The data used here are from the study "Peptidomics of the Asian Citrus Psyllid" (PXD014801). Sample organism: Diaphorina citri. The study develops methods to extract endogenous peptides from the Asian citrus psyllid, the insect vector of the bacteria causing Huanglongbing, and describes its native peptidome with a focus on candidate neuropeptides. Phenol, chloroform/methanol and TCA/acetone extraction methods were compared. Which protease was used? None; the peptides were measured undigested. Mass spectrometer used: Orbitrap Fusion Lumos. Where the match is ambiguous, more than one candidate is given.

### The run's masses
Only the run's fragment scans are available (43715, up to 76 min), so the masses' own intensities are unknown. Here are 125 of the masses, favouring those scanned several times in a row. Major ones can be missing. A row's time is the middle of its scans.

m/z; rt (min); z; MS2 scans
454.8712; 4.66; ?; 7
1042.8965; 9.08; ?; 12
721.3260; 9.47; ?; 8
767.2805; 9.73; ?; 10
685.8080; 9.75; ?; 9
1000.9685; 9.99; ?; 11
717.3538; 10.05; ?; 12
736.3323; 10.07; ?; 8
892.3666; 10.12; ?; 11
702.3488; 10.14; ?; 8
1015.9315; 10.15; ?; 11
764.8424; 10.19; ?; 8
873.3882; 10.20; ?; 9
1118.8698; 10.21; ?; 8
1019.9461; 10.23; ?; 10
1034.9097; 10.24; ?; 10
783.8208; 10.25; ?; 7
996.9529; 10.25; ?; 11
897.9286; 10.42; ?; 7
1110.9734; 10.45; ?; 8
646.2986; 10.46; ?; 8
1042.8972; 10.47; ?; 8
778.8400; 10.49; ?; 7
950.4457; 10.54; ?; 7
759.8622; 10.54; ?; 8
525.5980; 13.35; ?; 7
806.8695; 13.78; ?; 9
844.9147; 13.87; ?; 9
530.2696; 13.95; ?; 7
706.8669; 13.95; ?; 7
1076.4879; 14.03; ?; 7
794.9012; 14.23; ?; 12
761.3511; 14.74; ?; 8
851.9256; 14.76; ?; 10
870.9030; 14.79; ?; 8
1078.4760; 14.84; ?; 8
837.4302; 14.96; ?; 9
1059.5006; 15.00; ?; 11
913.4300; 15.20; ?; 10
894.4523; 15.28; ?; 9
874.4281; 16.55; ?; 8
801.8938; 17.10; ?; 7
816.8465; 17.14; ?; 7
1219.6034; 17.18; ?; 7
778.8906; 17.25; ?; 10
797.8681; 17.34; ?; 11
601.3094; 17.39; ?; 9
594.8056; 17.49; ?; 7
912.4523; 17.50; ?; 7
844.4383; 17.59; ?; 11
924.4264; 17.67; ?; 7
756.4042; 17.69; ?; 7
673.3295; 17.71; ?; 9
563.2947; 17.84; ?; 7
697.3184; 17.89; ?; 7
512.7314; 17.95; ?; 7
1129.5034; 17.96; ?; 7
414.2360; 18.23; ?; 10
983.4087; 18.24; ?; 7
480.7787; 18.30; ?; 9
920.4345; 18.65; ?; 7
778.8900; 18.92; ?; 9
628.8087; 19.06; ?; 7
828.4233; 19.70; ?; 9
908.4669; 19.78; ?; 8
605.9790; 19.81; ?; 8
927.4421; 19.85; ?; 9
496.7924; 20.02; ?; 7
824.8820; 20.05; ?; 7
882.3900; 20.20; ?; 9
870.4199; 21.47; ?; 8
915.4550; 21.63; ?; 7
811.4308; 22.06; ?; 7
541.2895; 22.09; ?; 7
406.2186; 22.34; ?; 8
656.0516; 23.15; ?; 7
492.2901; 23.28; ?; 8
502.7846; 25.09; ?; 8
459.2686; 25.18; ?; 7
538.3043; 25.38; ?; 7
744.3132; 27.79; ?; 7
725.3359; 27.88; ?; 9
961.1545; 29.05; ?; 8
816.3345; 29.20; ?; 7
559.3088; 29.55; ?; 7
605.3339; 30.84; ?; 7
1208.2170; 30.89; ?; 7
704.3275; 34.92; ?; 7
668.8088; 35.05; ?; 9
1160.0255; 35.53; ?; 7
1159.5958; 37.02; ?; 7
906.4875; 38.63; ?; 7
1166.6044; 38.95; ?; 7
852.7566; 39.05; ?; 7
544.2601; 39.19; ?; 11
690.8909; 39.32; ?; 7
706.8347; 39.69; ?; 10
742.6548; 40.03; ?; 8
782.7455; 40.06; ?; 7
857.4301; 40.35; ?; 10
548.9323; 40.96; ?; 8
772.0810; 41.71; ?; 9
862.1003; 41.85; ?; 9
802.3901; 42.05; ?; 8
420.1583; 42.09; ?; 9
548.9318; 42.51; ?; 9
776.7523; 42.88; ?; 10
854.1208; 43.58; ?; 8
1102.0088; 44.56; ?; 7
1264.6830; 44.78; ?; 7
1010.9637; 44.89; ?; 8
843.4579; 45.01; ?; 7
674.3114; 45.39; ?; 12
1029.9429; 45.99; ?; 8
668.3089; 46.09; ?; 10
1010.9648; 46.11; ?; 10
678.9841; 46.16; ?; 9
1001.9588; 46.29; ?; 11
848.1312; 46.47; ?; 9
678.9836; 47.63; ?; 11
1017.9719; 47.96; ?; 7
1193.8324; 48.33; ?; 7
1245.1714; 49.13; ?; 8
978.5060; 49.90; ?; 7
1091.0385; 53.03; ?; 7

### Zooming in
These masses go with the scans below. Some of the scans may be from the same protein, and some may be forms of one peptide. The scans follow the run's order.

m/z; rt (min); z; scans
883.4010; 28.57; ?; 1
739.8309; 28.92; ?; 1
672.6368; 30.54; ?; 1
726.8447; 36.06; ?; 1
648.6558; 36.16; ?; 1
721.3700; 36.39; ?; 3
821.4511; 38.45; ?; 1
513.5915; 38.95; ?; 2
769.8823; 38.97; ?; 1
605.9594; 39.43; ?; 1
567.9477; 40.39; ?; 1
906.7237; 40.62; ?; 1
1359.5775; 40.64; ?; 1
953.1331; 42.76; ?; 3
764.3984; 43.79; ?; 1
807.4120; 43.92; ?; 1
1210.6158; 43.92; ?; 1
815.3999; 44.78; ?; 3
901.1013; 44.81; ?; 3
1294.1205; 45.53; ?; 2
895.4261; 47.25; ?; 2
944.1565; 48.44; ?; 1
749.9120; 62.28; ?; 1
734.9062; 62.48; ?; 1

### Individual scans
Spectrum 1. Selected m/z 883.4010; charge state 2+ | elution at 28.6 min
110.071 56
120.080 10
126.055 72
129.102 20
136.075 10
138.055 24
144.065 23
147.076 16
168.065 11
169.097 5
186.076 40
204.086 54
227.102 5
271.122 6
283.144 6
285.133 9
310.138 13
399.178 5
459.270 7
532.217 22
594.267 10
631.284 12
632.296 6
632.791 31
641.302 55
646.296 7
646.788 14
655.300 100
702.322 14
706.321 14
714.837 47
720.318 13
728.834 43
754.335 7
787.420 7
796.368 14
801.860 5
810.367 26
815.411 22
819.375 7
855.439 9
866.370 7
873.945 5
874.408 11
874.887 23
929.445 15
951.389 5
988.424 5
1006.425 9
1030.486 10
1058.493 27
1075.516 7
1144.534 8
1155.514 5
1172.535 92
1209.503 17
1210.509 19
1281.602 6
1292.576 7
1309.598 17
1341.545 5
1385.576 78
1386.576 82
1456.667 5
Annotated peaks: {"y1 +Q": 147.076, "y2 +Y": 310.138, "y4 +HF": 594.267, "y7 +NEN": 951.389, "b4": 532.217, "b5 +V": 631.284, "b6 +A": 702.322, "b7 +L": 815.411, "b8 +N": 929.445, "b9 +E": 1058.493, "b10 +N": 1172.535, "b11 +H": 1309.598, "b11 2+": 655.300, "b12 +F": 1456.667, "b12 2+": 728.834, "b13 2+ +Y": 810.367, "b2-NH3": 271.122, "b3-H2O": 399.178, "b10-NH3": 1155.514, "b11-NH3": 1292.576, "b11-H2O 2+": 646.296, "b11-NH3 2+": 646.788, "b12-NH3 2+": 720.318, "b13-NH3 2+": 801.860, "a10": 1144.534, "a11": 1281.602, "p-NH3 2+": 874.887, "internal HF": 285.133, "immonium H": 110.071, "immonium F": 120.080, "immonium Y": 136.075}
ID: MREDVALNENHFYQ, probability 99%
From: Allergen Cr-PI (LOC103514781, A0A1S4EI64)

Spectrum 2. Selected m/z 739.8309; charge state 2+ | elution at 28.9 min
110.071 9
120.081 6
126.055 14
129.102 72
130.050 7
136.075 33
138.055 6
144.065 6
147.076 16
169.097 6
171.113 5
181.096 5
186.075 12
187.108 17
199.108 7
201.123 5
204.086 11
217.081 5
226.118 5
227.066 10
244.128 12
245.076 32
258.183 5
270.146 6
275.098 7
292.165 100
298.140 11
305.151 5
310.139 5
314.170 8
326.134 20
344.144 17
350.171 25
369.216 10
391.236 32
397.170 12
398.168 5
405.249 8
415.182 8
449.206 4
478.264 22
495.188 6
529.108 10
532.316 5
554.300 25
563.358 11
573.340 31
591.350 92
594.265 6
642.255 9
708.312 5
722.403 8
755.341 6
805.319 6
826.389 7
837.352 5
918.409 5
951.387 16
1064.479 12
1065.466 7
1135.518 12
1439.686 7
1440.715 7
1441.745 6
Compared with scan 1, this peptide measures about 287.14 Da lighter. Recurring here: scan 1's y1, y2, y4 and y7. Shifted by that mass: scan 1's b4 to 245.076 (b2 here), b5 to 344.144 (b3 here), b6 to 415.182 (b4 here).
Annotated peaks: {"y1 +Q": 147.076, "y2 +Y": 310.139, "y4 +HF": 594.265, "y5 +N": 708.312, "y6 +E": 837.352, "y7 +N": 951.387, "y8 +L": 1064.479, "y9 +A": 1135.518, "b2 +ED": 245.076, "b3 +V": 344.144, "b4 +A": 415.182, "y1-NH3": 130.050, "b2-H2O": 227.066, "b3-H2O": 326.134, "b4-H2O": 397.170, "a2": 217.081, "immonium H": 110.071, "immonium F": 120.081, "immonium Y": 136.075}
ID: EDVALNENHFYQ, probability 99%
From: Allergen Cr-PI (LOC103514781, A0A1S4EI64)

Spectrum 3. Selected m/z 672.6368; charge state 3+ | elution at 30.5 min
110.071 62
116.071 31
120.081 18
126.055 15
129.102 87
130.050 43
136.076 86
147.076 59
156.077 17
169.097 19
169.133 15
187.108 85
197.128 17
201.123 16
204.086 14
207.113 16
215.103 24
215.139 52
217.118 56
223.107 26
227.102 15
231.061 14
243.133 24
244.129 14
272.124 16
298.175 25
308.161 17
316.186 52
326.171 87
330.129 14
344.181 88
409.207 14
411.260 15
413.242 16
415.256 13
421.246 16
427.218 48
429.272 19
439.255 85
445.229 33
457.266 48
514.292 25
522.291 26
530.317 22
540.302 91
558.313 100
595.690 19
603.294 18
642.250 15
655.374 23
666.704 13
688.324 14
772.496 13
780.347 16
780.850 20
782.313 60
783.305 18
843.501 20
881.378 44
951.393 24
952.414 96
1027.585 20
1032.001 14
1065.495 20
Relative to scan 1, the neutral mass is about 250.10 Da heavier. Recurring here: scan 1's y1 and y7. Shifted by that mass, divided by the ion's charge: that scan's b4 to 782.313 (b6 here), b5 to 881.378 (b7 here), b6 to 952.414 (b8 here), b7 to 1065.495 (b9 here), b11 2+ to 780.347 (b13 2+ here).
Annotated peaks: {"y1 +Q": 147.076, "y7": 951.393, "b6": 782.313, "b7 +V": 881.378, "b8 +A": 952.414, "b9 +L": 1065.495, "b13 2+": 780.347, "y1-NH3": 130.050, "a2": 223.107, "immonium H": 110.071, "immonium F": 120.081, "immonium Y": 136.076, "b13 2+ 13C": 780.850}
ID: SYMREDVALNENHFYQ, probability 90%
From: Allergen Cr-PI (LOC103514781, A0A1S4EI64)

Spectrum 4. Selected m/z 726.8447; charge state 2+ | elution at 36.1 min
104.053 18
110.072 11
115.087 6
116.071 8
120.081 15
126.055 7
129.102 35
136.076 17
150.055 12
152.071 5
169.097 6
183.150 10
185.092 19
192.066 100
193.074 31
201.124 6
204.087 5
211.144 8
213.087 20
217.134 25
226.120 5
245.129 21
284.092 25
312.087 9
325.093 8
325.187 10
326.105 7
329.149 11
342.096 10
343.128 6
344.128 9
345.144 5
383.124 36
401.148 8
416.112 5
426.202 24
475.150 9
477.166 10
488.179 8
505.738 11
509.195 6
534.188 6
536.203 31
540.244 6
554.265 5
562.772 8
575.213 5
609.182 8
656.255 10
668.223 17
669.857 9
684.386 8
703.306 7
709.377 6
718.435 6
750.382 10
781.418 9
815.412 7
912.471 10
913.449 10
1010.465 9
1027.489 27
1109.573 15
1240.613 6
Annotated peaks: {"y2 +FY": 329.149, "y3 +P": 426.202, "y4 +N": 540.244, "y6 +PI": 750.382, "y10": 1109.573, "y11 +M": 1240.613, "b2 +DP": 213.087, "b3 +M": 344.128, "b4 +G": 401.148, "b5 +S": 488.179, "b6 +S": 575.213, "b7 +K": 703.306, "b9 +PI": 913.449, "b10 +N": 1027.489, "b11 2+ +P": 562.772, "b10-NH3": 1010.465, "b10-NH3 2+": 505.738, "b11-NH3 2+": 554.265, "a2": 185.092, "internal PIN": 325.187, "immonium M": 104.053, "immonium F": 120.081, "immonium Y": 136.076}
ID: DPMGSSKPINPFY, probability 99%
From: Allergen Cr-PI (LOC103514781, A0A1S4EI64)

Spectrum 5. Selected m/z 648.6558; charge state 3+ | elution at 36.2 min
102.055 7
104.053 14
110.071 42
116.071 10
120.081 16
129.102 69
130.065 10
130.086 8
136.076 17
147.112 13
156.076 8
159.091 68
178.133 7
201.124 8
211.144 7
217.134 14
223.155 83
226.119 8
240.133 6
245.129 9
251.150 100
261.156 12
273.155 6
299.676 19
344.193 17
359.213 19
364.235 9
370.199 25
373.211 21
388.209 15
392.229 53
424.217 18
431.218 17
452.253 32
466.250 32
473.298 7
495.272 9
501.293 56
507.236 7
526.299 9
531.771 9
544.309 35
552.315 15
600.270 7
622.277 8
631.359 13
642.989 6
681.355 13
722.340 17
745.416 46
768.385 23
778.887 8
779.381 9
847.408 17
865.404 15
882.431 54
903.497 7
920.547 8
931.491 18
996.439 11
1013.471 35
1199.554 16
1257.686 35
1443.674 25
Annotated peaks: {"y1 +K": 147.112, "y2 +N": 261.156, "y3 +Y": 424.217, "y4 +K": 552.315, "y5 +E": 681.355, "y6 +S": 768.385, "y7 +N": 882.431, "y8 +M": 1013.471, "y8 2+": 507.236, "y9 +W": 1199.554, "y11 +PF": 1443.674, "y11 2+": 722.340, "y12 2+ +L": 778.887, "y13 2+ +H": 847.408, "b2 +HI": 251.150, "b3 +H": 388.209, "b4 +L": 501.293, "b5 2+ +P": 299.676, "b6 +F": 745.416, "b6 2+": 373.211, "b7 +W": 931.491, "b7 2+": 466.250, "b8 2+ +M": 531.771, "y1-H2O": 129.102, "y1-NH3": 130.086, "y7-NH3": 865.404, "y8-NH3": 996.439, "b3-H2O": 370.199, "a2": 223.155, "a4": 473.298, "a7": 903.497, "p-NH3 3+": 642.989, "internal LP": 211.144, "internal PF-CO": 217.134, "internal PF": 245.129, "internal IHL": 364.235, "internal HLPF": 495.272, "immonium E": 102.055, "immonium M": 104.053, "immonium H": 110.071, "immonium F": 120.081, "immonium Y": 136.076, "immonium W": 159.091}
ID: HIHLPFWMNSEKYNK, probability 99%
From: Allergen Cr-PI (LOC103514781, A0A1S4EI64)

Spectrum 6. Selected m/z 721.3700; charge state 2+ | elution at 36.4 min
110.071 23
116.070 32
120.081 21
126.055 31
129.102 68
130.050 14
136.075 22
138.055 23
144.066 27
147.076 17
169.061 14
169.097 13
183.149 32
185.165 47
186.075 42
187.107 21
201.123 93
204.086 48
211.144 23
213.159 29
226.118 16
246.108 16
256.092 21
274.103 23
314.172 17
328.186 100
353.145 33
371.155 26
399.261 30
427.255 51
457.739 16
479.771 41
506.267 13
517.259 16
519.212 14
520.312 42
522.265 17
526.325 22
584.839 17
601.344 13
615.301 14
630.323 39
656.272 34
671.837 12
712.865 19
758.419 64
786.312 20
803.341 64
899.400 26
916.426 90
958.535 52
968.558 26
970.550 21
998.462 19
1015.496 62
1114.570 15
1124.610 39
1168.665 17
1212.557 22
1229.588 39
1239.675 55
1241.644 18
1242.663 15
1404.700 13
Annotated peaks: {"y4": 519.212, "y5 +H": 656.272, "y6 +F": 803.341, "y7 +I": 916.426, "y8 +V": 1015.496, "y9 +V": 1114.570, "y10 +D": 1229.588, "y10 2+": 615.301, "y11 2+ +L": 671.837, "b2 +VL": 213.159, "b3 +D": 328.186, "b4 +V": 427.255, "b5 +V": 526.325, "y6-NH3": 786.312, "y7-NH3": 899.400, "y8-NH3": 998.462, "y10-NH3": 1212.557, "a2": 185.165, "a4": 399.261, "p-NH3 2+": 712.865, "internal DVV": 314.172, "immonium H": 110.071, "immonium F": 120.081}
ID: VLDVVIFHRDDN, probability 90%
From: Allergen Cr-PI (LOC103514781, A0A1S4EI64)

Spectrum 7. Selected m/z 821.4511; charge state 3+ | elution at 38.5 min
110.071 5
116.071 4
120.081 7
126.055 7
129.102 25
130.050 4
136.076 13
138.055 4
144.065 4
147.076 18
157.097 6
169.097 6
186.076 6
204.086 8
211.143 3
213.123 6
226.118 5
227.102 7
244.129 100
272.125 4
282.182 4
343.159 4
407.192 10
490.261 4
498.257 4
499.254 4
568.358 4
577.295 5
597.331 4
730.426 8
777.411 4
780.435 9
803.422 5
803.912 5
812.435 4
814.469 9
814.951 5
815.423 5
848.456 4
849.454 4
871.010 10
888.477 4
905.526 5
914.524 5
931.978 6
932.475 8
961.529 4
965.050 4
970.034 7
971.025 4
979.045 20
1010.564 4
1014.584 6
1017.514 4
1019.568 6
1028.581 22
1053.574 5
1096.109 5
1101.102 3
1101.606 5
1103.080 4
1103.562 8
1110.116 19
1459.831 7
Annotated peaks: {"y1 +Q": 147.076, "y2 +P": 244.129, "y3 +Y": 407.192, "b5": 568.358, "b7 +PD": 780.435, "b13": 1459.831, "b13 2+": 730.426, "b15 2+ +PA": 814.469, "b16 2+ +I": 871.010, "b17 2+ +S": 914.524, "b18 2+ +E": 979.045, "b19 2+ +V": 1028.581, "b20 2+ +Y": 1110.116, "y1-NH3": 130.050, "y2-H2O": 226.118, "y2-NH3": 227.102, "b17-H2O 2+": 905.526, "b18-H2O 2+": 970.034, "b19-H2O 2+": 1019.568, "b20-H2O 2+": 1101.102, "b20-NH3 2+": 1101.606, "internal PA": 169.097, "internal LP": 211.143, "internal LPA": 282.182, "internal PAISE": 498.257, "immonium H": 110.071, "immonium Y": 136.076}
ID: AIVQRPDTKHLSLPAISEVYPQ, probability 90%
From: Allergen Cr-PI (LOC103514781, A0A1S4EI64)

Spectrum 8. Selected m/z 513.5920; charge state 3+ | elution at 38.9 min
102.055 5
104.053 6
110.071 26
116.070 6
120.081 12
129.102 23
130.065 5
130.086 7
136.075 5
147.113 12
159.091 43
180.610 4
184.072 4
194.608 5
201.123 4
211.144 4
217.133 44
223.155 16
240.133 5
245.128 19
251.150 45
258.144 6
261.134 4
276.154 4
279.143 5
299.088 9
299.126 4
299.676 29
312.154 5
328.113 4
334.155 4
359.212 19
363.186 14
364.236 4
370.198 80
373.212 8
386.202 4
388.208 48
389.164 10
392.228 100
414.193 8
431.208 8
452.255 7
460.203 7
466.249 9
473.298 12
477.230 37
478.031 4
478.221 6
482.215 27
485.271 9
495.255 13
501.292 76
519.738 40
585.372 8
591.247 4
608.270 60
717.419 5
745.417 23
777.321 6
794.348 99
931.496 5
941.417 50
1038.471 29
Compared with scan 5, this peptide measures about 405.19 Da lighter. The peaks in common include scan 5's b3, b4, b5 2+, b6, b6 2+, b7, b7 2+ and y1. Shifted by that mass: scan 5's y6 to 363.186 (y3 here), y7 to 477.230 (y4 here), y8 to 608.270 (y5 here), y9 to 794.348 (y6 here), y11 to 1038.471 (y8 here).
Annotated peaks: {"y1 +K": 147.113, "y2 +E": 276.154, "y3 +S": 363.186, "y4 +N": 477.230, "y5 +M": 608.270, "y6 +W": 794.348, "y7 +F": 941.417, "y8 +P": 1038.471, "y8 2+": 519.738, "b2 +HI": 251.150, "b3 +H": 388.208, "b3 2+": 194.608, "b4 +L": 501.292, "b5 2+ +P": 299.676, "b6 +F": 745.417, "b6 2+": 373.212, "b7 +W": 931.496, "b7 2+": 466.249, "y1-H2O": 129.102, "y1-NH3": 130.086, "y2-H2O": 258.144, "y4-NH3": 460.203, "y5-NH3": 591.247, "y6-NH3": 777.321, "y6-NH3 2+": 389.164, "b3-H2O": 370.198, "a2": 223.155, "a4": 473.298, "a6": 717.419, "internal LP": 211.144, "internal PF-CO": 217.133, "internal PF": 245.128, "internal FW": 334.155, "internal IHL": 364.236, "internal PFW": 431.208, "immonium E": 102.055, "immonium M": 104.053, "immonium H": 110.071, "immonium F": 120.081, "immonium W": 159.091}
ID: HIHLPFWMNSEK, probability 99%
From: Allergen Cr-PI (LOC103514781, A0A1S4EI64)

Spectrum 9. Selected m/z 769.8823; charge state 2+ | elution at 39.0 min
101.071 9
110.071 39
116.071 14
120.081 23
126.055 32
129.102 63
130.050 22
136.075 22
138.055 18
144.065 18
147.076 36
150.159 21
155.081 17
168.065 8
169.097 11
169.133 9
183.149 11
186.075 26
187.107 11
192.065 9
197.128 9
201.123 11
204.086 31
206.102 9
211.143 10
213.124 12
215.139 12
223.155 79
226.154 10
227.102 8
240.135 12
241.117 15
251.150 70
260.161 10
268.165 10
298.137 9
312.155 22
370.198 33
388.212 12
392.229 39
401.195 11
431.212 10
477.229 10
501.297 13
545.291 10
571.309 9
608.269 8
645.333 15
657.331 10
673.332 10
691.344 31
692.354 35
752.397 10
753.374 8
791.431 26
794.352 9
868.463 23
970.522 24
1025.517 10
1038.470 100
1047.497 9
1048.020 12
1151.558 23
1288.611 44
Same neutral mass as scan 8, in a different charge state and at about the same time. Recurring here: scan 8's b2, b3, b4, y4, y5, y6 and y8.
Annotated peaks: {"y4": 477.229, "y5 +M": 608.269, "y6 +W": 794.352, "y8 +PF": 1038.470, "y9 +L": 1151.558, "y10 +H": 1288.611, "b2 +HI": 251.150, "b3 +H": 388.212, "b4 +L": 501.297, "y1-H2O": 129.102, "y11-H2O 2+": 692.354, "b3-H2O": 370.198, "a2": 223.155, "immonium H": 110.071, "immonium F": 120.081}
ID: HIHLPFWMNSEK, probability 99%
From: Allergen Cr-PI (LOC103514781, A0A1S4EI64)

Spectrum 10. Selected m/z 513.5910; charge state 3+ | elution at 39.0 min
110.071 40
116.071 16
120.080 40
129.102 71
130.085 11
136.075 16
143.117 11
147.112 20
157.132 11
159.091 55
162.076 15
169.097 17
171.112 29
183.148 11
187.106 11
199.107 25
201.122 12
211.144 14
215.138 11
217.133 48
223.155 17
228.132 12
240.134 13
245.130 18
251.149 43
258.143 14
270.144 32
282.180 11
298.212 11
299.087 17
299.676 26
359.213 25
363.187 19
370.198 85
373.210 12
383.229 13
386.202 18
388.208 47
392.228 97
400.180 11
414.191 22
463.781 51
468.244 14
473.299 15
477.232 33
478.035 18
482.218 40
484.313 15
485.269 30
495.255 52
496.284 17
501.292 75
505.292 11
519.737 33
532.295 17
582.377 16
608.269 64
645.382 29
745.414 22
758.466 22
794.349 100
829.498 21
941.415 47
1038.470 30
Same neutral mass as scan 9, in a different charge state and at about the same time. Shared peaks include scan 9's b2, b3, b4, y4, y5, y6 and y8.
Annotated peaks: {"y1 +K": 147.112, "y3 +SE": 363.187, "y4 +N": 477.232, "y5 +M": 608.269, "y6 +W": 794.349, "y7 +F": 941.415, "y8 +P": 1038.470, "y8 2+": 519.737, "b2 +HI": 251.149, "b3 +H": 388.208, "b4 +L": 501.292, "b5 2+ +P": 299.676, "b6 +F": 745.414, "b6 2+": 373.210, "y1-H2O": 129.102, "y1-NH3": 130.085, "y2-H2O": 258.143, "b3-H2O": 370.198, "a2": 223.155, "a4": 473.299, "internal LP-CO": 183.148, "internal LP": 211.144, "internal PF-CO": 217.133, "internal PF": 245.130, "immonium H": 110.071, "immonium F": 120.080, "immonium W": 159.091}
ID: HIHLPFWMNSEK, probability 99%
From: Allergen Cr-PI (LOC103514781, A0A1S4EI64)

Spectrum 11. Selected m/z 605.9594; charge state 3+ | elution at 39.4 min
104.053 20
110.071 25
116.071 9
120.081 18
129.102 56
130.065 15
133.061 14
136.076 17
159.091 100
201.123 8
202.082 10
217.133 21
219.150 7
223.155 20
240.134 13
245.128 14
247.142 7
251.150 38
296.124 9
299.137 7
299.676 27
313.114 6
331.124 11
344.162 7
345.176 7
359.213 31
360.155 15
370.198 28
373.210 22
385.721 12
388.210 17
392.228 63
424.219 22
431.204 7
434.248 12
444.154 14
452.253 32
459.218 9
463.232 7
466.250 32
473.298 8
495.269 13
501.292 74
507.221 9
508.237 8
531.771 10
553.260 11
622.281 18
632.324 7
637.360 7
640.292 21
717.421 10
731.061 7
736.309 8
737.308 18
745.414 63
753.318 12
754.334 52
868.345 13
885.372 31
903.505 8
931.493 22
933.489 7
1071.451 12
Compared with scan 5, this peptide measures about 128.09 Da lighter. The peaks in common include scan 5's b3, b4, b5 2+, b6, b6 2+, b7, b7 2+ and b8 2+. Moved by the same mass: that scan's y3 to 296.124 (y2 here), y4 to 424.219 (y3 here), y5 to 553.260 (y4 here), y6 to 640.292 (y5 here), y7 to 754.334 (y6 here).
Annotated peaks: {"y1 +N": 133.061, "y2 +Y": 296.124, "y3 +K": 424.219, "y4 +E": 553.260, "y5 +S": 640.292, "y6 +N": 754.334, "y7 +M": 885.372, "y8 +W": 1071.451, "b2 +HI": 251.150, "b3 +H": 388.210, "b4 +L": 501.292, "b5 2+ +P": 299.676, "b6 +F": 745.414, "b6 2+": 373.210, "b7 +W": 931.493, "b7 2+": 466.250, "b8 2+ +M": 531.771, "y5-H2O": 622.281, "y6-NH3": 737.308, "y7-NH3": 868.345, "b3-H2O": 370.198, "a2": 223.155, "a4": 473.298, "a6": 717.421, "internal NS": 202.082, "internal PF-CO": 217.133, "internal PF": 245.128, "internal NSE-H2O": 313.114, "internal NSE": 331.124, "internal SEK": 345.176, "internal PFW": 431.204, "internal NSEK": 459.218, "internal HLPF": 495.269, "internal SEKY": 508.237, "immonium M": 104.053, "immonium H": 110.071, "immonium F": 120.081, "immonium Y": 136.076, "immonium W": 159.091}
ID: HIHLPFWMNSEKYN, probability 99%
From: Allergen Cr-PI (LOC103514781, A0A1S4EI64)

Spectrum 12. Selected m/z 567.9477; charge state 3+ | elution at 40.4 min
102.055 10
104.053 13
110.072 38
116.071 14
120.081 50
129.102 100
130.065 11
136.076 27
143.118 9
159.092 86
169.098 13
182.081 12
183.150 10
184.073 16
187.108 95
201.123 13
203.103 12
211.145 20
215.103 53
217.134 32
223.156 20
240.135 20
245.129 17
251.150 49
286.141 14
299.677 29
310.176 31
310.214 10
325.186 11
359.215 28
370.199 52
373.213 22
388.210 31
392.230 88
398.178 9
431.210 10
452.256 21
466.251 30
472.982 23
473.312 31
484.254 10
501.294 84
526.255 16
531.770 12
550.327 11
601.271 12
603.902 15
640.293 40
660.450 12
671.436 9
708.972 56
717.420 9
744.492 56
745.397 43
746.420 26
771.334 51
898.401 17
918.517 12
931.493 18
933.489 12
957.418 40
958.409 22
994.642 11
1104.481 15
Compared with scan 11, the neutral mass is about 114.04 Da lighter. Recurring here: scan 11's b2, b3, b4, b5 2+, b6 2+, b7, b7 2+ and b8 2+. Shifted by that mass: scan 11's y3 to 310.176 (y2 here), y5 to 526.255 (y4 here), y6 to 640.293 (y5 here), y7 to 771.334 (y6 here), y8 to 957.418 (y7 here).
Annotated peaks: {"y1 +Y": 182.081, "y2 +K": 310.176, "y4 +SE": 526.255, "y5 +N": 640.293, "y6 +M": 771.334, "y7 +W": 957.418, "y8 +F": 1104.481, "y9 2+ +P": 601.271, "b2 +HI": 251.150, "b3 +H": 388.210, "b4 +L": 501.294, "b5 2+ +P": 299.677, "b6 2+ +F": 373.213, "b7 +W": 931.493, "b7 2+": 466.251, "b8 2+ +M": 531.770, "b3-H2O": 370.199, "a2": 223.156, "internal LP-CO": 183.150, "internal LP": 211.145, "internal PF-CO": 217.134, "internal PF": 245.129, "internal PFW": 431.210, "immonium E": 102.055, "immonium M": 104.053, "immonium H": 110.072, "immonium F": 120.081, "immonium Y": 136.076, "immonium W": 159.092}
ID: HIHLPFWMNSEKY, probability 99%
From: Allergen Cr-PI (LOC103514781, A0A1S4EI64)

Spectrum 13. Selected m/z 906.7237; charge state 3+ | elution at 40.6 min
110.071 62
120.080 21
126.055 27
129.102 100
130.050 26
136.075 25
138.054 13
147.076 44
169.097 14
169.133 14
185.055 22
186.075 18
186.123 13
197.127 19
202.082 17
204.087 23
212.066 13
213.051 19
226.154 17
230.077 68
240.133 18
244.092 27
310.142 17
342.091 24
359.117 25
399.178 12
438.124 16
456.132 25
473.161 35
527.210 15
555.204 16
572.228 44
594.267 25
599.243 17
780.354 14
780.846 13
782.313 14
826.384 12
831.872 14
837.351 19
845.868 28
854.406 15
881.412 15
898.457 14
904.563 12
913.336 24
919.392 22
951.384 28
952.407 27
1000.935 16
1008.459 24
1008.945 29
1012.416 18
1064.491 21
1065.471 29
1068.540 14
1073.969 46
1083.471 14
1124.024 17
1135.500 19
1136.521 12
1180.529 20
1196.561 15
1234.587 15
Relative to scan 1, the neutral mass is about 952.36 Da heavier. The peaks in common include that scan's y1, y2, y4 and y7.
Annotated peaks: {"y1 +Q": 147.076, "y2 +Y": 310.142, "y4 +HF": 594.267, "y6 +EN": 837.351, "y7 +N": 951.384, "y8 +L": 1064.491, "y9 +A": 1135.500, "y10 +V": 1234.587, "y16 2+": 1008.459, "y17 2+ +M": 1073.969, "y19 2+ +NV": 1180.529, "b2 +DN": 230.077, "b3 +E": 359.117, "b4 +N": 473.161, "b5 +V": 572.228, "y1-NH3": 130.050, "y17-NH3 2+": 1065.471, "b2-H2O": 212.066, "b2-NH3": 213.051, "b3-NH3": 342.091, "b4-NH3": 456.132, "b5-NH3": 555.204, "a2": 202.082, "internal NE": 244.092, "internal NHF": 399.178, "immonium H": 110.071, "immonium F": 120.080, "immonium Y": 136.075}
ID: DNENVMSYMREDVALNENHFYQ, probability 99%
From: Allergen Cr-PI (LOC103514781, A0A1S4EI64)

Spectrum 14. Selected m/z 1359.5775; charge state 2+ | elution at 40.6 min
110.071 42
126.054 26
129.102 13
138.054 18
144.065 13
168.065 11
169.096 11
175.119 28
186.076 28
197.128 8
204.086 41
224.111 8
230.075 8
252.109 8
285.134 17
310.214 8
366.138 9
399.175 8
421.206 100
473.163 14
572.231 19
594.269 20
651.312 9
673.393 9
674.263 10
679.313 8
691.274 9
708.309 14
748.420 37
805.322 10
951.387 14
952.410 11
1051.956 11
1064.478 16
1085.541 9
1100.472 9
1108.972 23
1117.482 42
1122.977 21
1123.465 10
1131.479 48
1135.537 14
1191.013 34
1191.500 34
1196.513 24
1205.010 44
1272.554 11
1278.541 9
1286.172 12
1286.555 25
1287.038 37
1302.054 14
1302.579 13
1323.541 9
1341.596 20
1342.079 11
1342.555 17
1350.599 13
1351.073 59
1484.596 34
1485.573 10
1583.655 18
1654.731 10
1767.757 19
Same neutral mass as scan 13, at another charge and at about the same time. Recurring here: scan 13's b2, b4, b5, y4, y7 and y8.
Annotated peaks: {"y4": 594.269, "y5 +N": 708.309, "y7 +NE": 951.387, "y8 +L": 1064.478, "y9 +A": 1135.537, "y21 2+": 1302.054, "b2 +DN": 230.075, "b4 +EN": 473.163, "b5 +V": 572.231, "b12": 1484.596, "b13 +V": 1583.655, "b15 +AL": 1767.757, "b19 2+": 1131.479, "b20 2+ +F": 1205.010, "b21 2+ +Y": 1286.555, "y5-NH3": 691.274, "b19-NH3 2+": 1122.977, "b20-NH3 2+": 1196.513, "p-H2O 2+": 1350.599, "p-NH3 2+": 1351.073, "internal NHF": 399.175, "immonium H": 110.071}
ID: DNENVMSYMREDVALNENHFYQ, probability 99%
From: Allergen Cr-PI (LOC103514781, A0A1S4EI64)

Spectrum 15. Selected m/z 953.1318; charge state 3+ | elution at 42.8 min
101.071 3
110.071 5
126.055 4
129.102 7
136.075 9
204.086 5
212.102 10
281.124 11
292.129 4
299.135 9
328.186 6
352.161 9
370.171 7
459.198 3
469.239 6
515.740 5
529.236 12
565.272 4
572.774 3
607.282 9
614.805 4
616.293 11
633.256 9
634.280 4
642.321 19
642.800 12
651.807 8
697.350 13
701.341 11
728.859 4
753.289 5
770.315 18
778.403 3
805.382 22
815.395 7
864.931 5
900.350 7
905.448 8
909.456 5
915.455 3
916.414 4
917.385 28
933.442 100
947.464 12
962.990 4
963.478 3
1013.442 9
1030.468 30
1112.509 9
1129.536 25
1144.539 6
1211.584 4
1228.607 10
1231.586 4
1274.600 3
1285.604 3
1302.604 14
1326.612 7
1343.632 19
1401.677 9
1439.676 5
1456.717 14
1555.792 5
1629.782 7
Annotated peaks: {"y5": 633.256, "y6 +H": 770.315, "y7 +F": 917.385, "y7 2+": 459.198, "y8 +I": 1030.468, "y8 2+": 515.740, "y9 +V": 1129.536, "y9 2+": 565.272, "y10 +V": 1228.607, "y10 2+": 614.805, "y11 +D": 1343.632, "y12 +L": 1456.717, "y12 2+": 728.859, "y13 +V": 1555.792, "y13 2+": 778.403, "y17 2+": 962.990, "b4": 529.236, "b5 +I": 642.321, "b6 +Y": 805.382, "b7 +Q": 933.442, "b9 +PN": 1144.539, "b9 2+": 572.774, "b10 2+ +S": 616.293, "b11 +A": 1302.604, "b11 2+": 651.807, "b12 +V": 1401.677, "b12 2+": 701.341, "b14 +LD": 1629.782, "b14 2+": 815.395, "b15 2+ +V": 864.931, "y6-NH3": 753.289, "y7-NH3": 900.350, "y8-NH3": 1013.442, "y9-NH3": 1112.509, "y10-NH3": 1211.584, "y11-NH3": 1326.612, "y12-NH3": 1439.676, "b7-NH3": 916.414, "b10-H2O 2+": 607.282, "b11-H2O 2+": 642.800, "a7": 905.448, "p-NH3 3+": 947.464, "internal PN": 212.102, "internal PNS-H2O": 281.124, "internal YQ": 292.129, "internal PNS": 299.135, "internal VLD": 328.186, "internal PNSA": 370.171, "internal PNSAV": 469.239, "immonium Q": 101.071, "immonium H": 110.071, "immonium Y": 136.075}
ID: RQEDIYQPNSAVLDVVIFHRDDNN, probability 99%
From: Allergen Cr-PI (LOC103514781, A0A1S4EI64)

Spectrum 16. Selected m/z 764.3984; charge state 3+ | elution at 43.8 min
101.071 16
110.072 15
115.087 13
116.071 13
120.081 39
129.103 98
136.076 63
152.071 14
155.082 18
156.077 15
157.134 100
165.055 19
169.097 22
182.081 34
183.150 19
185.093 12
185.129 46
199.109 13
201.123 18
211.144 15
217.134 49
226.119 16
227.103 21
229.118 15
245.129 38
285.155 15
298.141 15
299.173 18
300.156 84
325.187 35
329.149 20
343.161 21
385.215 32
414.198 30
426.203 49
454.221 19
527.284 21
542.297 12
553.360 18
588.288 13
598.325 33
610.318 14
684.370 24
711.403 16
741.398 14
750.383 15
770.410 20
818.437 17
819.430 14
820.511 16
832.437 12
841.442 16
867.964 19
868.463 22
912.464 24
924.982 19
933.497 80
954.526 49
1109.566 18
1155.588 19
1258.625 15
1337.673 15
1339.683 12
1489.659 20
Against scan 4, the neutral mass is about 838.50 Da heavier. Recurring here: that scan's y2, y3, y6 and y10.
Annotated peaks: {"y1 +Y": 182.081, "y2 +F": 329.149, "y3 +P": 426.203, "y6 +PIN": 750.383, "y10": 1109.566, "b2 +AI": 185.129, "b3 +D": 300.156, "b5 +LN": 527.284, "b6 +A": 598.325, "b7 +I": 711.403, "b9 +KD": 954.526, "b18 2+": 933.497, "b17-NH3 2+": 867.964, "b18-NH3 2+": 924.982, "a2": 157.134, "internal PI-CO": 183.150, "internal ID-CO": 201.123, "internal PI": 211.144, "internal PF-CO": 217.134, "internal ID": 229.118, "internal PF": 245.129, "internal LNA": 299.173, "internal PIN": 325.187, "internal DLN": 343.161, "internal DLNA": 414.198, "immonium F": 120.081, "immonium Y": 136.076, "b17-NH3 2+ 13C": 868.463}
ID: AIDLNAIKDPMGSSKPINPFY, probability 99%
From: Allergen Cr-PI (LOC103514781, A0A1S4EI64)

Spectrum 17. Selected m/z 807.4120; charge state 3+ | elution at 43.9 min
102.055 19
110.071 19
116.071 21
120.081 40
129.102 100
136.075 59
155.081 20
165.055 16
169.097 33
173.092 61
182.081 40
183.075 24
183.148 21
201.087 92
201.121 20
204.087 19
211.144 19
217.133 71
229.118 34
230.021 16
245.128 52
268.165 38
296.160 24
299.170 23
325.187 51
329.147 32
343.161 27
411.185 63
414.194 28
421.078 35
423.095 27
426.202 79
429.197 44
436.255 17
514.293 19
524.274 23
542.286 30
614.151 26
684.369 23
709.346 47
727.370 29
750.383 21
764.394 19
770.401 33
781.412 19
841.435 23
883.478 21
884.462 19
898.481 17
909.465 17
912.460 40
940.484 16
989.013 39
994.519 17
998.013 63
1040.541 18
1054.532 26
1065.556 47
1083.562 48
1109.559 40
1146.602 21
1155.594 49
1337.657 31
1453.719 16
Against scan 16, this peptide measures about 129.04 Da heavier. Shared peaks include scan 16's y1, y2, y3, y6 and y10. Shifted by that mass, divided by the ion's charge: that scan's b3 to 429.197 (b4 here), b9 to 1083.562 (b10 here), b18 2+ to 998.013 (b19 2+ here).
Annotated peaks: {"y1 +Y": 182.081, "y2 +F": 329.147, "y3 +P": 426.202, "y6 +PIN": 750.383, "y10": 1109.559, "y12 +PM": 1337.657, "y21 3+": 764.394, "b2 +EA": 201.087, "b4 +ID": 429.197, "b5 +L": 542.286, "b10": 1083.562, "b19 2+": 998.013, "b2-H2O": 183.075, "b3-H2O": 296.160, "b4-H2O": 411.185, "b5-H2O": 524.274, "b7-H2O": 709.346, "b10-H2O": 1065.556, "b19-H2O 2+": 989.013, "a1": 102.055, "a2": 173.092, "internal PI-CO": 183.148, "internal ID-CO": 201.121, "internal PI": 211.144, "internal PF-CO": 217.133, "internal ID": 229.118, "internal PF": 245.128, "internal LNA": 299.170, "internal PIN": 325.187, "internal DLN": 343.161, "immonium F": 120.081, "immonium Y": 136.075}
ID: EAIDLNAIKDPMGSSKPINPFY, probability 99%
From: Allergen Cr-PI (LOC103514781, A0A1S4EI64)

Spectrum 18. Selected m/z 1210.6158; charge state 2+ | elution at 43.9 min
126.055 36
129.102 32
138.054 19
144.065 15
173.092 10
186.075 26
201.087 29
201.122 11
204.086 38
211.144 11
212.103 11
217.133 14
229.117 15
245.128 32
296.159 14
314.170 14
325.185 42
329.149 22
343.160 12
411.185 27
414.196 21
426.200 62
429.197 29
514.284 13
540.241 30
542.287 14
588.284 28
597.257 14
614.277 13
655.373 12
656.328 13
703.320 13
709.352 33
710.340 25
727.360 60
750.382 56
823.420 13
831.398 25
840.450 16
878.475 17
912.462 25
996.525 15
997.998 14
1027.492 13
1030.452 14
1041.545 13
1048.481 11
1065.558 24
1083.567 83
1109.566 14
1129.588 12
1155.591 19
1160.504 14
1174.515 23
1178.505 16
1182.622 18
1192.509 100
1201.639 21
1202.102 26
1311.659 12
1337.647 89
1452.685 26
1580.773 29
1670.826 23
The same neutral mass as scan 17, in a different charge state and at about the same time. Recurring here: that scan's b5, b10, b19 2+, y2, y3, y6, y10 and y12.
Annotated peaks: {"y2 +FY": 329.149, "y3 +P": 426.200, "y4 +N": 540.241, "y6 +PI": 750.382, "y7 +K": 878.475, "y10 +GSS": 1109.566, "y12 +PM": 1337.647, "y13 +D": 1452.685, "y14 +K": 1580.773, "y18 2+": 996.525, "b2 +EA": 201.087, "b3 +I": 314.170, "b4 +D": 429.197, "b5 +L": 542.287, "b6 +N": 656.328, "b7 +A": 727.360, "b8 +I": 840.450, "b10 +KD": 1083.567, "b12 +PM": 1311.659, "b16": 1670.826, "b19 2+ +PIN": 997.998, "b3-H2O": 296.159, "b4-H2O": 411.185, "b7-H2O": 709.352, "b7-NH3": 710.340, "b8-NH3": 823.420, "b10-H2O": 1065.558, "a2": 173.092, "a5": 514.284, "p-NH3 2+": 1202.102, "internal ID-CO": 201.122, "internal PI": 211.144, "internal NP": 212.103, "internal PF-CO": 217.133, "internal ID": 229.117, "internal PF": 245.128, "internal PIN": 325.185, "internal DLN": 343.160, "internal DLNA": 414.196, "internal PMGSSK": 588.284}
ID: EAIDLNAIKDPMGSSKPINPFY, probability 99%
From: Allergen Cr-PI (LOC103514781, A0A1S4EI64)

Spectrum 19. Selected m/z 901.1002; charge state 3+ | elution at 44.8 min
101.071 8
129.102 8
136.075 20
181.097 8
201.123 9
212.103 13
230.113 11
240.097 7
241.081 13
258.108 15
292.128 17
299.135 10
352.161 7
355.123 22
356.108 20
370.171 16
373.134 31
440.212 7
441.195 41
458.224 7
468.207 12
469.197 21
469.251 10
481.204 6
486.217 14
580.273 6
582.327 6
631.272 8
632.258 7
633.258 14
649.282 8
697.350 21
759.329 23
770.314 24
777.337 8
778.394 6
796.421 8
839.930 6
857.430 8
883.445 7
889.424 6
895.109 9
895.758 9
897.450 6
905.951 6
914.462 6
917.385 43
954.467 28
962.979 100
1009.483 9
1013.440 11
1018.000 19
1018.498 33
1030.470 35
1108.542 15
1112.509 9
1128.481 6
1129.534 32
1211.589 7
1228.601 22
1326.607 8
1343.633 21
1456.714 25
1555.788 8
Relative to scan 15, the neutral mass is about 156.09 Da lighter. Shared peaks include that scan's y8, y9, y10, y11, y12, y13, y13 2+ and y17 2+. Moved by the same mass: scan 15's b4 to 373.134 (b3 here), b5 to 486.217 (b4 here), b6 to 649.282 (b5 here), b7 to 777.337 (b6 here).
Annotated peaks: {"y5": 633.258, "y6 +H": 770.314, "y7 +F": 917.385, "y8 +I": 1030.470, "y9 +V": 1129.534, "y10 +V": 1228.601, "y11 +D": 1343.633, "y12 +L": 1456.714, "y13 +V": 1555.788, "y13 2+": 778.394, "y15 2+ +SA": 857.430, "y17 2+ +PN": 962.979, "y19 2+ +YQ": 1108.542, "b2 +QE": 258.108, "b3 +D": 373.134, "b4 +I": 486.217, "b5 +Y": 649.282, "b6 +Q": 777.337, "y8-NH3": 1013.440, "y9-NH3": 1112.509, "y10-NH3": 1211.589, "y11-NH3": 1326.607, "y17-NH3 2+": 954.467, "y18-H2O 2+": 1018.000, "y18-NH3 2+": 1018.498, "b2-H2O": 240.097, "b2-NH3": 241.081, "b3-H2O": 355.123, "b3-NH3": 356.108, "b4-H2O": 468.207, "b4-NH3": 469.197, "b5-H2O": 631.272, "b5-NH3": 632.258, "b6-H2O": 759.329, "a1": 101.071, "a2": 230.113, "a4": 458.224, "internal PN": 212.103, "internal YQ": 292.128, "internal PNS": 299.135, "internal PNSA": 370.171, "internal PNSAVL": 582.327, "immonium Y": 136.075}
ID: QEDIYQPNSAVLDVVIFHRDDNN, probability 99%
From: Allergen Cr-PI (LOC103514781, A0A1S4EI64)

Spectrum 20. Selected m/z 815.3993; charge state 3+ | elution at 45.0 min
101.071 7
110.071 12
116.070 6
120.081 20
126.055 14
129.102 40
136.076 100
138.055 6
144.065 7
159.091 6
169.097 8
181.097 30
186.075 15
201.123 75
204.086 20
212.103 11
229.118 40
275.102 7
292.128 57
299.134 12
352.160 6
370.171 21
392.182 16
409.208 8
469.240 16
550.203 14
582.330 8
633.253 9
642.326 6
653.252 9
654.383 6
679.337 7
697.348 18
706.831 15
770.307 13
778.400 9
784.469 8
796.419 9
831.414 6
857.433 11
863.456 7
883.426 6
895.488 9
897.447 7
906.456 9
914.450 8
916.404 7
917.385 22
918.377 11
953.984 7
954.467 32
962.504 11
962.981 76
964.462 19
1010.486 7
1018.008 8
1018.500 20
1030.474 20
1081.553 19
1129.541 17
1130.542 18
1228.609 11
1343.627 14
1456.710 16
Compared with scan 19, the neutral mass is about 257.10 Da lighter. Recurring here: that scan's y8, y9, y10, y11, y12, y13 2+, y15 2+ and y17 2+. Shifted by that mass: that scan's b4 to 229.118 (b2 here), b5 to 392.182 (b3 here).
Annotated peaks: {"y5": 633.253, "y6 +H": 770.307, "y7 +F": 917.385, "y8 +I": 1030.474, "y9 +V": 1129.541, "y10 +V": 1228.609, "y11 +D": 1343.627, "y12 +L": 1456.710, "y13 2+ +V": 778.400, "y15 2+ +SA": 857.433, "y16 2+ +N": 914.450, "y17 2+ +P": 962.981, "b2 +DI": 229.118, "b3 +Y": 392.182, "b16 2+": 906.456, "y17-H2O 2+": 953.984, "y17-NH3 2+": 954.467, "y18-H2O 2+": 1018.008, "y18-NH3 2+": 1018.500, "b16-H2O 2+": 897.447, "a2": 201.123, "internal PN": 212.103, "internal YQ": 292.128, "internal PNS": 299.134, "internal PNSA": 370.171, "internal PNSAV": 469.240, "immonium Q": 101.071, "immonium H": 110.071, "immonium F": 120.081, "immonium Y": 136.076, "y9 13C": 1130.542}
ID: DIYQPNSAVLDVVIFHRDDNN, probability 99%
From: Allergen Cr-PI (LOC103514781, A0A1S4EI64)

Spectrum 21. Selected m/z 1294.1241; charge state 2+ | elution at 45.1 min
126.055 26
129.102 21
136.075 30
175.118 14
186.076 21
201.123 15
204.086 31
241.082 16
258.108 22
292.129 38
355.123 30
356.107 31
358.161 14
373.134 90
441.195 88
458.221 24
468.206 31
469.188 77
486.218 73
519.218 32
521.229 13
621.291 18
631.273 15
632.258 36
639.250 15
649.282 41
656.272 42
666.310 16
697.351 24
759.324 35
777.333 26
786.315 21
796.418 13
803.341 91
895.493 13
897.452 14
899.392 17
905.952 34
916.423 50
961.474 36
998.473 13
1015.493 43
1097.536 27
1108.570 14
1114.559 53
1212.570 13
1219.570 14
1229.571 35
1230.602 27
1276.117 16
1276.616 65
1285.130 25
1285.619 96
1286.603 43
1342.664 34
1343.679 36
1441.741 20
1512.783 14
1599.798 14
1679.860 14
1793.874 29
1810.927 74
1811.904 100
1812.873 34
Relative to scan 19, this peptide measures about 114.05 Da lighter. The peaks in common include that scan's b2, b3, b4, b5 and b6. Shifted by that mass: scan 19's y5 to 519.218 (y4 here), y6 to 656.272 (y5 here), y7 to 803.341 (y6 here), y8 to 916.423 (y7 here), y9 to 1015.493 (y8 here).
Annotated peaks: {"y4": 519.218, "y5 +H": 656.272, "y6 +F": 803.341, "y7 +I": 916.423, "y8 +V": 1015.493, "y9 +V": 1114.559, "y10 +D": 1229.571, "y11 +L": 1342.664, "y12 +V": 1441.741, "y13 +A": 1512.783, "y14 +S": 1599.798, "y16 +PN": 1810.927, "y16 2+": 905.952, "b2 +QE": 258.108, "b3 +D": 373.134, "b4 +I": 486.218, "b5 +Y": 649.282, "b6 +Q": 777.333, "y5-NH3": 639.250, "y6-NH3": 786.315, "y7-NH3": 899.392, "y8-NH3": 998.473, "y9-NH3": 1097.536, "y10-NH3": 1212.570, "y16-NH3": 1793.874, "y16-NH3 2+": 897.452, "y17-NH3 2+": 961.474, "b2-NH3": 241.082, "b3-H2O": 355.123, "b3-NH3": 356.107, "b4-H2O": 468.206, "b4-NH3": 469.188, "b5-H2O": 631.273, "b5-NH3": 632.258, "b6-H2O": 759.324, "b21-NH3 2+": 1219.570, "a4": 458.221, "p-H2O 2+": 1285.130, "p-NH3 2+": 1285.619, "internal YQ": 292.129, "internal EDI": 358.161, "immonium Y": 136.075, "y11 13C": 1343.679}
ID: QEDIYQPNSAVLDVVIFHRDDN, probability 99%
From: Allergen Cr-PI (LOC103514781, A0A1S4EI64)

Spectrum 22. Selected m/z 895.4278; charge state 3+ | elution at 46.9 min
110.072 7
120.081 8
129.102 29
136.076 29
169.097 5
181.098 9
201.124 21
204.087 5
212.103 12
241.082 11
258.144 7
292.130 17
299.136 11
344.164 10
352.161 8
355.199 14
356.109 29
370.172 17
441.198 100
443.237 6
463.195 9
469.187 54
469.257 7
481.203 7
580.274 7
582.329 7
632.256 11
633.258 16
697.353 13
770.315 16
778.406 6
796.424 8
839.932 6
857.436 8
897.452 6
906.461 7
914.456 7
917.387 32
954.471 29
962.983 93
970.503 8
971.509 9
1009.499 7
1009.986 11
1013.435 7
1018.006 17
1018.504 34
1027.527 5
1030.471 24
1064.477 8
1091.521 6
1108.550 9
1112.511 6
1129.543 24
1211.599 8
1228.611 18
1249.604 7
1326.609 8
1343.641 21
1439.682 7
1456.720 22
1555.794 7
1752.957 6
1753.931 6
Compared with scan 19, this peptide measures about 17.02 Da lighter. Recurring here: scan 19's y10, y11, y12, y13, y13 2+, y15 2+, y17 2+ and y19 2+. Shifted by that mass: that scan's b3 to 356.109, b4 to 469.187, b5 to 632.256.
Annotated peaks: {"y5": 633.258, "y6 +H": 770.315, "y7 +F": 917.387, "y8 +I": 1030.471, "y9 +V": 1129.543, "y10 +V": 1228.611, "y11 +D": 1343.641, "y12 +L": 1456.720, "y13 +V": 1555.794, "y13 2+": 778.406, "y15 2+ +SA": 857.436, "y16 2+ +N": 914.456, "y17 2+ +P": 962.983, "y19 2+ +YQ": 1108.550, "b2 +(-17.03)-QE": 241.082, "b3 +D": 356.109, "b4 +I": 469.187, "b5 +Y": 632.256, "y8-NH3": 1013.435, "y9-NH3": 1112.511, "y10-NH3": 1211.599, "y11-NH3": 1326.609, "y12-NH3": 1439.682, "y17-NH3 2+": 954.471, "y18-NH3 2+": 1018.504, "b18-NH3 2+": 1018.006, "a4": 441.198, "internal PN": 212.103, "internal SAV": 258.144, "internal YQ": 292.130, "internal PNS": 299.136, "internal PNSA": 370.172, "internal PNSAVL": 582.329, "immonium H": 110.072, "immonium F": 120.081, "immonium Y": 136.076}
ID: (-17.03)-QEDIYQPNSAVLDVVIFHRDDNN, probability 99%
From: Allergen Cr-PI (LOC103514781, A0A1S4EI64)

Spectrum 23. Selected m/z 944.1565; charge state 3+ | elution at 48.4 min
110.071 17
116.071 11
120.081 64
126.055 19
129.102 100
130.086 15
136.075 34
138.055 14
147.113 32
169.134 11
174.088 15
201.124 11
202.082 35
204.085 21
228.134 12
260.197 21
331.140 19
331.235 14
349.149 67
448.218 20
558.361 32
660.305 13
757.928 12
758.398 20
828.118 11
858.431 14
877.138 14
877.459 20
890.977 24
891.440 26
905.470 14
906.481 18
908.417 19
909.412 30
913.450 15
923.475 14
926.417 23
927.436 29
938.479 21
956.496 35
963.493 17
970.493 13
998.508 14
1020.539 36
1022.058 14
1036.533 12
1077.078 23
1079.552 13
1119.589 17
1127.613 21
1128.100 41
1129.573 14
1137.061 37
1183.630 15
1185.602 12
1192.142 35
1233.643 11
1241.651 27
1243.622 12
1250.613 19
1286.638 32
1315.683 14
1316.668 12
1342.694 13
Annotated peaks: {"y1 +K": 147.113, "y2 +I": 260.197, "y3 +A": 331.235, "y5 +LN": 558.361, "y13 2+": 757.928, "y15 2+ +HE": 890.977, "y16 2+ +M": 956.496, "y17 2+ +K": 1020.539, "y18 2+ +I": 1077.078, "y19 2+ +T": 1127.613, "y20 2+ +E": 1192.142, "y21 2+ +V": 1241.651, "y22 3+ +F": 877.138, "b2 +NS": 202.082, "b3 +F": 349.149, "b4 +V": 448.218, "b18 2+": 1079.552, "b19 2+ +D": 1137.061, "b21 2+ +LN": 1250.613, "b23 2+ +AI": 1342.694, "y1-H2O": 129.102, "y1-NH3": 130.086, "y20-NH3 2+": 1183.630, "b3-H2O": 331.140, "b6-H2O": 660.305, "a2": 174.088, "p-NH3 3+": 938.479, "internal LN": 228.134, "immonium H": 110.071, "immonium F": 120.081}
ID: NSFVETIKMHEQRIMEAIDLNAIK, probability 99%
From: Allergen Cr-PI (LOC103514781, A0A1S4EI64)

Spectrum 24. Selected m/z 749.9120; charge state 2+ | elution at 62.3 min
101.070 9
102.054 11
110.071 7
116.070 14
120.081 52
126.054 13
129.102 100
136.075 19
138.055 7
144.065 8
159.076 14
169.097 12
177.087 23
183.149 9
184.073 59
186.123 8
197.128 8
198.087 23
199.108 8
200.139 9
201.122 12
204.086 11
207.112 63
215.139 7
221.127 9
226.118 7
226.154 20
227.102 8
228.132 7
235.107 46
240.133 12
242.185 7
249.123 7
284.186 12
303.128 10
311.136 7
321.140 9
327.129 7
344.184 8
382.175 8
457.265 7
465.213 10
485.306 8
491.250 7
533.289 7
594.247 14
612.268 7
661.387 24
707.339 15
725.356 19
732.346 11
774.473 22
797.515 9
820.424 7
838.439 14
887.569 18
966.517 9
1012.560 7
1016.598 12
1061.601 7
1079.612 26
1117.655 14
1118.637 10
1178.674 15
Annotated peaks: {"y2 +AS": 177.087, "y4 +GS": 321.140, "y6 +LV": 533.289, "y7 +K": 661.387, "y8 +L": 774.473, "y9 +L": 887.569, "y10 +E": 1016.598, "y11 +T": 1117.655, "b2 +SF": 235.107, "b3 +F": 382.175, "b5 +TE": 612.268, "b6 +L": 725.356, "b7 +L": 838.439, "b8 +K": 966.517, "b9 +L": 1079.612, "b10 +V": 1178.674, "y2-H2O": 159.076, "y4-H2O": 303.128, "b4-H2O": 465.213, "b5-H2O": 594.247, "b6-H2O": 707.339, "b7-H2O": 820.424, "b9-H2O": 1061.601, "a2": 207.112, "internal FT-CO": 221.127, "internal LK": 242.185, "internal FT": 249.123, "internal TEL": 344.184, "internal TELL": 457.265, "internal FTEL": 491.250, "immonium E": 102.054, "immonium F": 120.081}
ID: SFFTELLKLVGSAS, probability 99%
From: Allergen Cr-PI (LOC103514781, A0A1S4EI64)

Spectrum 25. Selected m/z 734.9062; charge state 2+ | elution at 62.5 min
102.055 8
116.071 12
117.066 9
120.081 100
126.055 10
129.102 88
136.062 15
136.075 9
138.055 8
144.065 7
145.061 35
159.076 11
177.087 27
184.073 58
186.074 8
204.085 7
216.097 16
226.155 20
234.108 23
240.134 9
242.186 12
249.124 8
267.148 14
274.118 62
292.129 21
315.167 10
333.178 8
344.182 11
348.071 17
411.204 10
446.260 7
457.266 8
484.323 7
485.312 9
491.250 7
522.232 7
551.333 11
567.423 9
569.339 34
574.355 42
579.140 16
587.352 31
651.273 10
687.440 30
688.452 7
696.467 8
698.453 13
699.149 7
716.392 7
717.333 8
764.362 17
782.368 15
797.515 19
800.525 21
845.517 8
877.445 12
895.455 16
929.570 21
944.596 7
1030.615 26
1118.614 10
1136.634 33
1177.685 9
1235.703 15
Annotated peaks: {"y2 +SA": 177.087, "y3 +G": 234.108, "y4 +V": 333.178, "y5 +L": 446.260, "y6 +K": 574.355, "y7 +L": 687.440, "y8 +L": 800.525, "y9 +E": 929.570, "y10 +T": 1030.615, "y11 +F": 1177.685, "b2 +GS": 145.061, "b3 +F": 292.129, "b7": 782.368, "b8 +L": 895.455, "b10 +KL": 1136.634, "b11 +V": 1235.703, "y2-H2O": 159.076, "y3-H2O": 216.097, "y4-H2O": 315.167, "b3-H2O": 274.118, "b5-H2O": 522.232, "b6-H2O": 651.273, "b7-H2O": 764.362, "b8-H2O": 877.445, "b10-H2O": 1118.614, "a2": 117.066, "internal LK": 242.186, "internal FT": 249.124, "internal TEL": 344.182, "internal TELL": 457.266, "internal FTEL": 491.250, "immonium E": 102.055, "immonium F": 120.081}
ID: GSFFTELLKLVGSA, probability 99%
From: Allergen Cr-PI (LOC103514781, A0A1S4EI64)

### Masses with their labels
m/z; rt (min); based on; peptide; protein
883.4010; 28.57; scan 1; MREDVALNENHFYQ; Allergen Cr-PI (A0A1S4EI64)
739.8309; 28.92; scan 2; EDVALNENHFYQ; Allergen Cr-PI (A0A1S4EI64)
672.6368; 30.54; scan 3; SYMREDVALNENHFYQ; Allergen Cr-PI (A0A1S4EI64)
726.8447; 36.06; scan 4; DPMGSSKPINPFY; Allergen Cr-PI (A0A1S4EI64)
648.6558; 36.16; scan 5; HIHLPFWMNSEKYNK; Allergen Cr-PI (A0A1S4EI64)
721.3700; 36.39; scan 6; VLDVVIFHRDDN; Allergen Cr-PI (A0A1S4EI64)
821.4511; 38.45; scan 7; AIVQRPDTKHLSLPAISEVYPQ; Allergen Cr-PI (A0A1S4EI64)
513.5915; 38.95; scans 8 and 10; HIHLPFWMNSEK; Allergen Cr-PI (A0A1S4EI64)
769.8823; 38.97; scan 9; HIHLPFWMNSEK; Allergen Cr-PI (A0A1S4EI64)
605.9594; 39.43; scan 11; HIHLPFWMNSEKYN; Allergen Cr-PI (A0A1S4EI64)
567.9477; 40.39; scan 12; HIHLPFWMNSEKY; Allergen Cr-PI (A0A1S4EI64)
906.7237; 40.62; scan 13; DNENVMSYMREDVALNENHFYQ; Allergen Cr-PI (A0A1S4EI64)
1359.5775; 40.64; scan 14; DNENVMSYMREDVALNENHFYQ; Allergen Cr-PI (A0A1S4EI64)
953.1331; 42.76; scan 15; RQEDIYQPNSAVLDVVIFHRDDNN; Allergen Cr-PI (A0A1S4EI64)
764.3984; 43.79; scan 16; AIDLNAIKDPMGSSKPINPFY; Allergen Cr-PI (A0A1S4EI64)
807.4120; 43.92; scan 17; EAIDLNAIKDPMGSSKPINPFY; Allergen Cr-PI (A0A1S4EI64)
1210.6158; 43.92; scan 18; EAIDLNAIKDPMGSSKPINPFY; Allergen Cr-PI (A0A1S4EI64)
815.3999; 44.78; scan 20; DIYQPNSAVLDVVIFHRDDNN; Allergen Cr-PI (A0A1S4EI64)
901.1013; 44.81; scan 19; QEDIYQPNSAVLDVVIFHRDDNN; Allergen Cr-PI (A0A1S4EI64)
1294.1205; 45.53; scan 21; QEDIYQPNSAVLDVVIFHRDDN; Allergen Cr-PI (A0A1S4EI64)
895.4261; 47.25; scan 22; (-17.03)-QEDIYQPNSAVLDVVIFHRDDNN; Allergen Cr-PI (A0A1S4EI64)
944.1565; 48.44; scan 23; NSFVETIKMHEQRIMEAIDLNAIK; Allergen Cr-PI (A0A1S4EI64)
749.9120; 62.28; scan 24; SFFTELLKLVGSAS; Allergen Cr-PI (A0A1S4EI64)
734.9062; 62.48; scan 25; GSFFTELLKLVGSA; Allergen Cr-PI (A0A1S4EI64)

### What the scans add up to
- Scans 1, 2, 3, 4, 5, 6, 7, 8, 9, 10, 11, 12, 13, 14, 15, 16, 17, 18, 19, 20, 21, 22, 23, 24 and 25: 20 peptides of Allergen Cr-PI (LOC103514781, A0A1S4EI64). These scans cover residues 147-168, 215-251, 450-486, 508-522 and 991-1014 of its 1078 residues.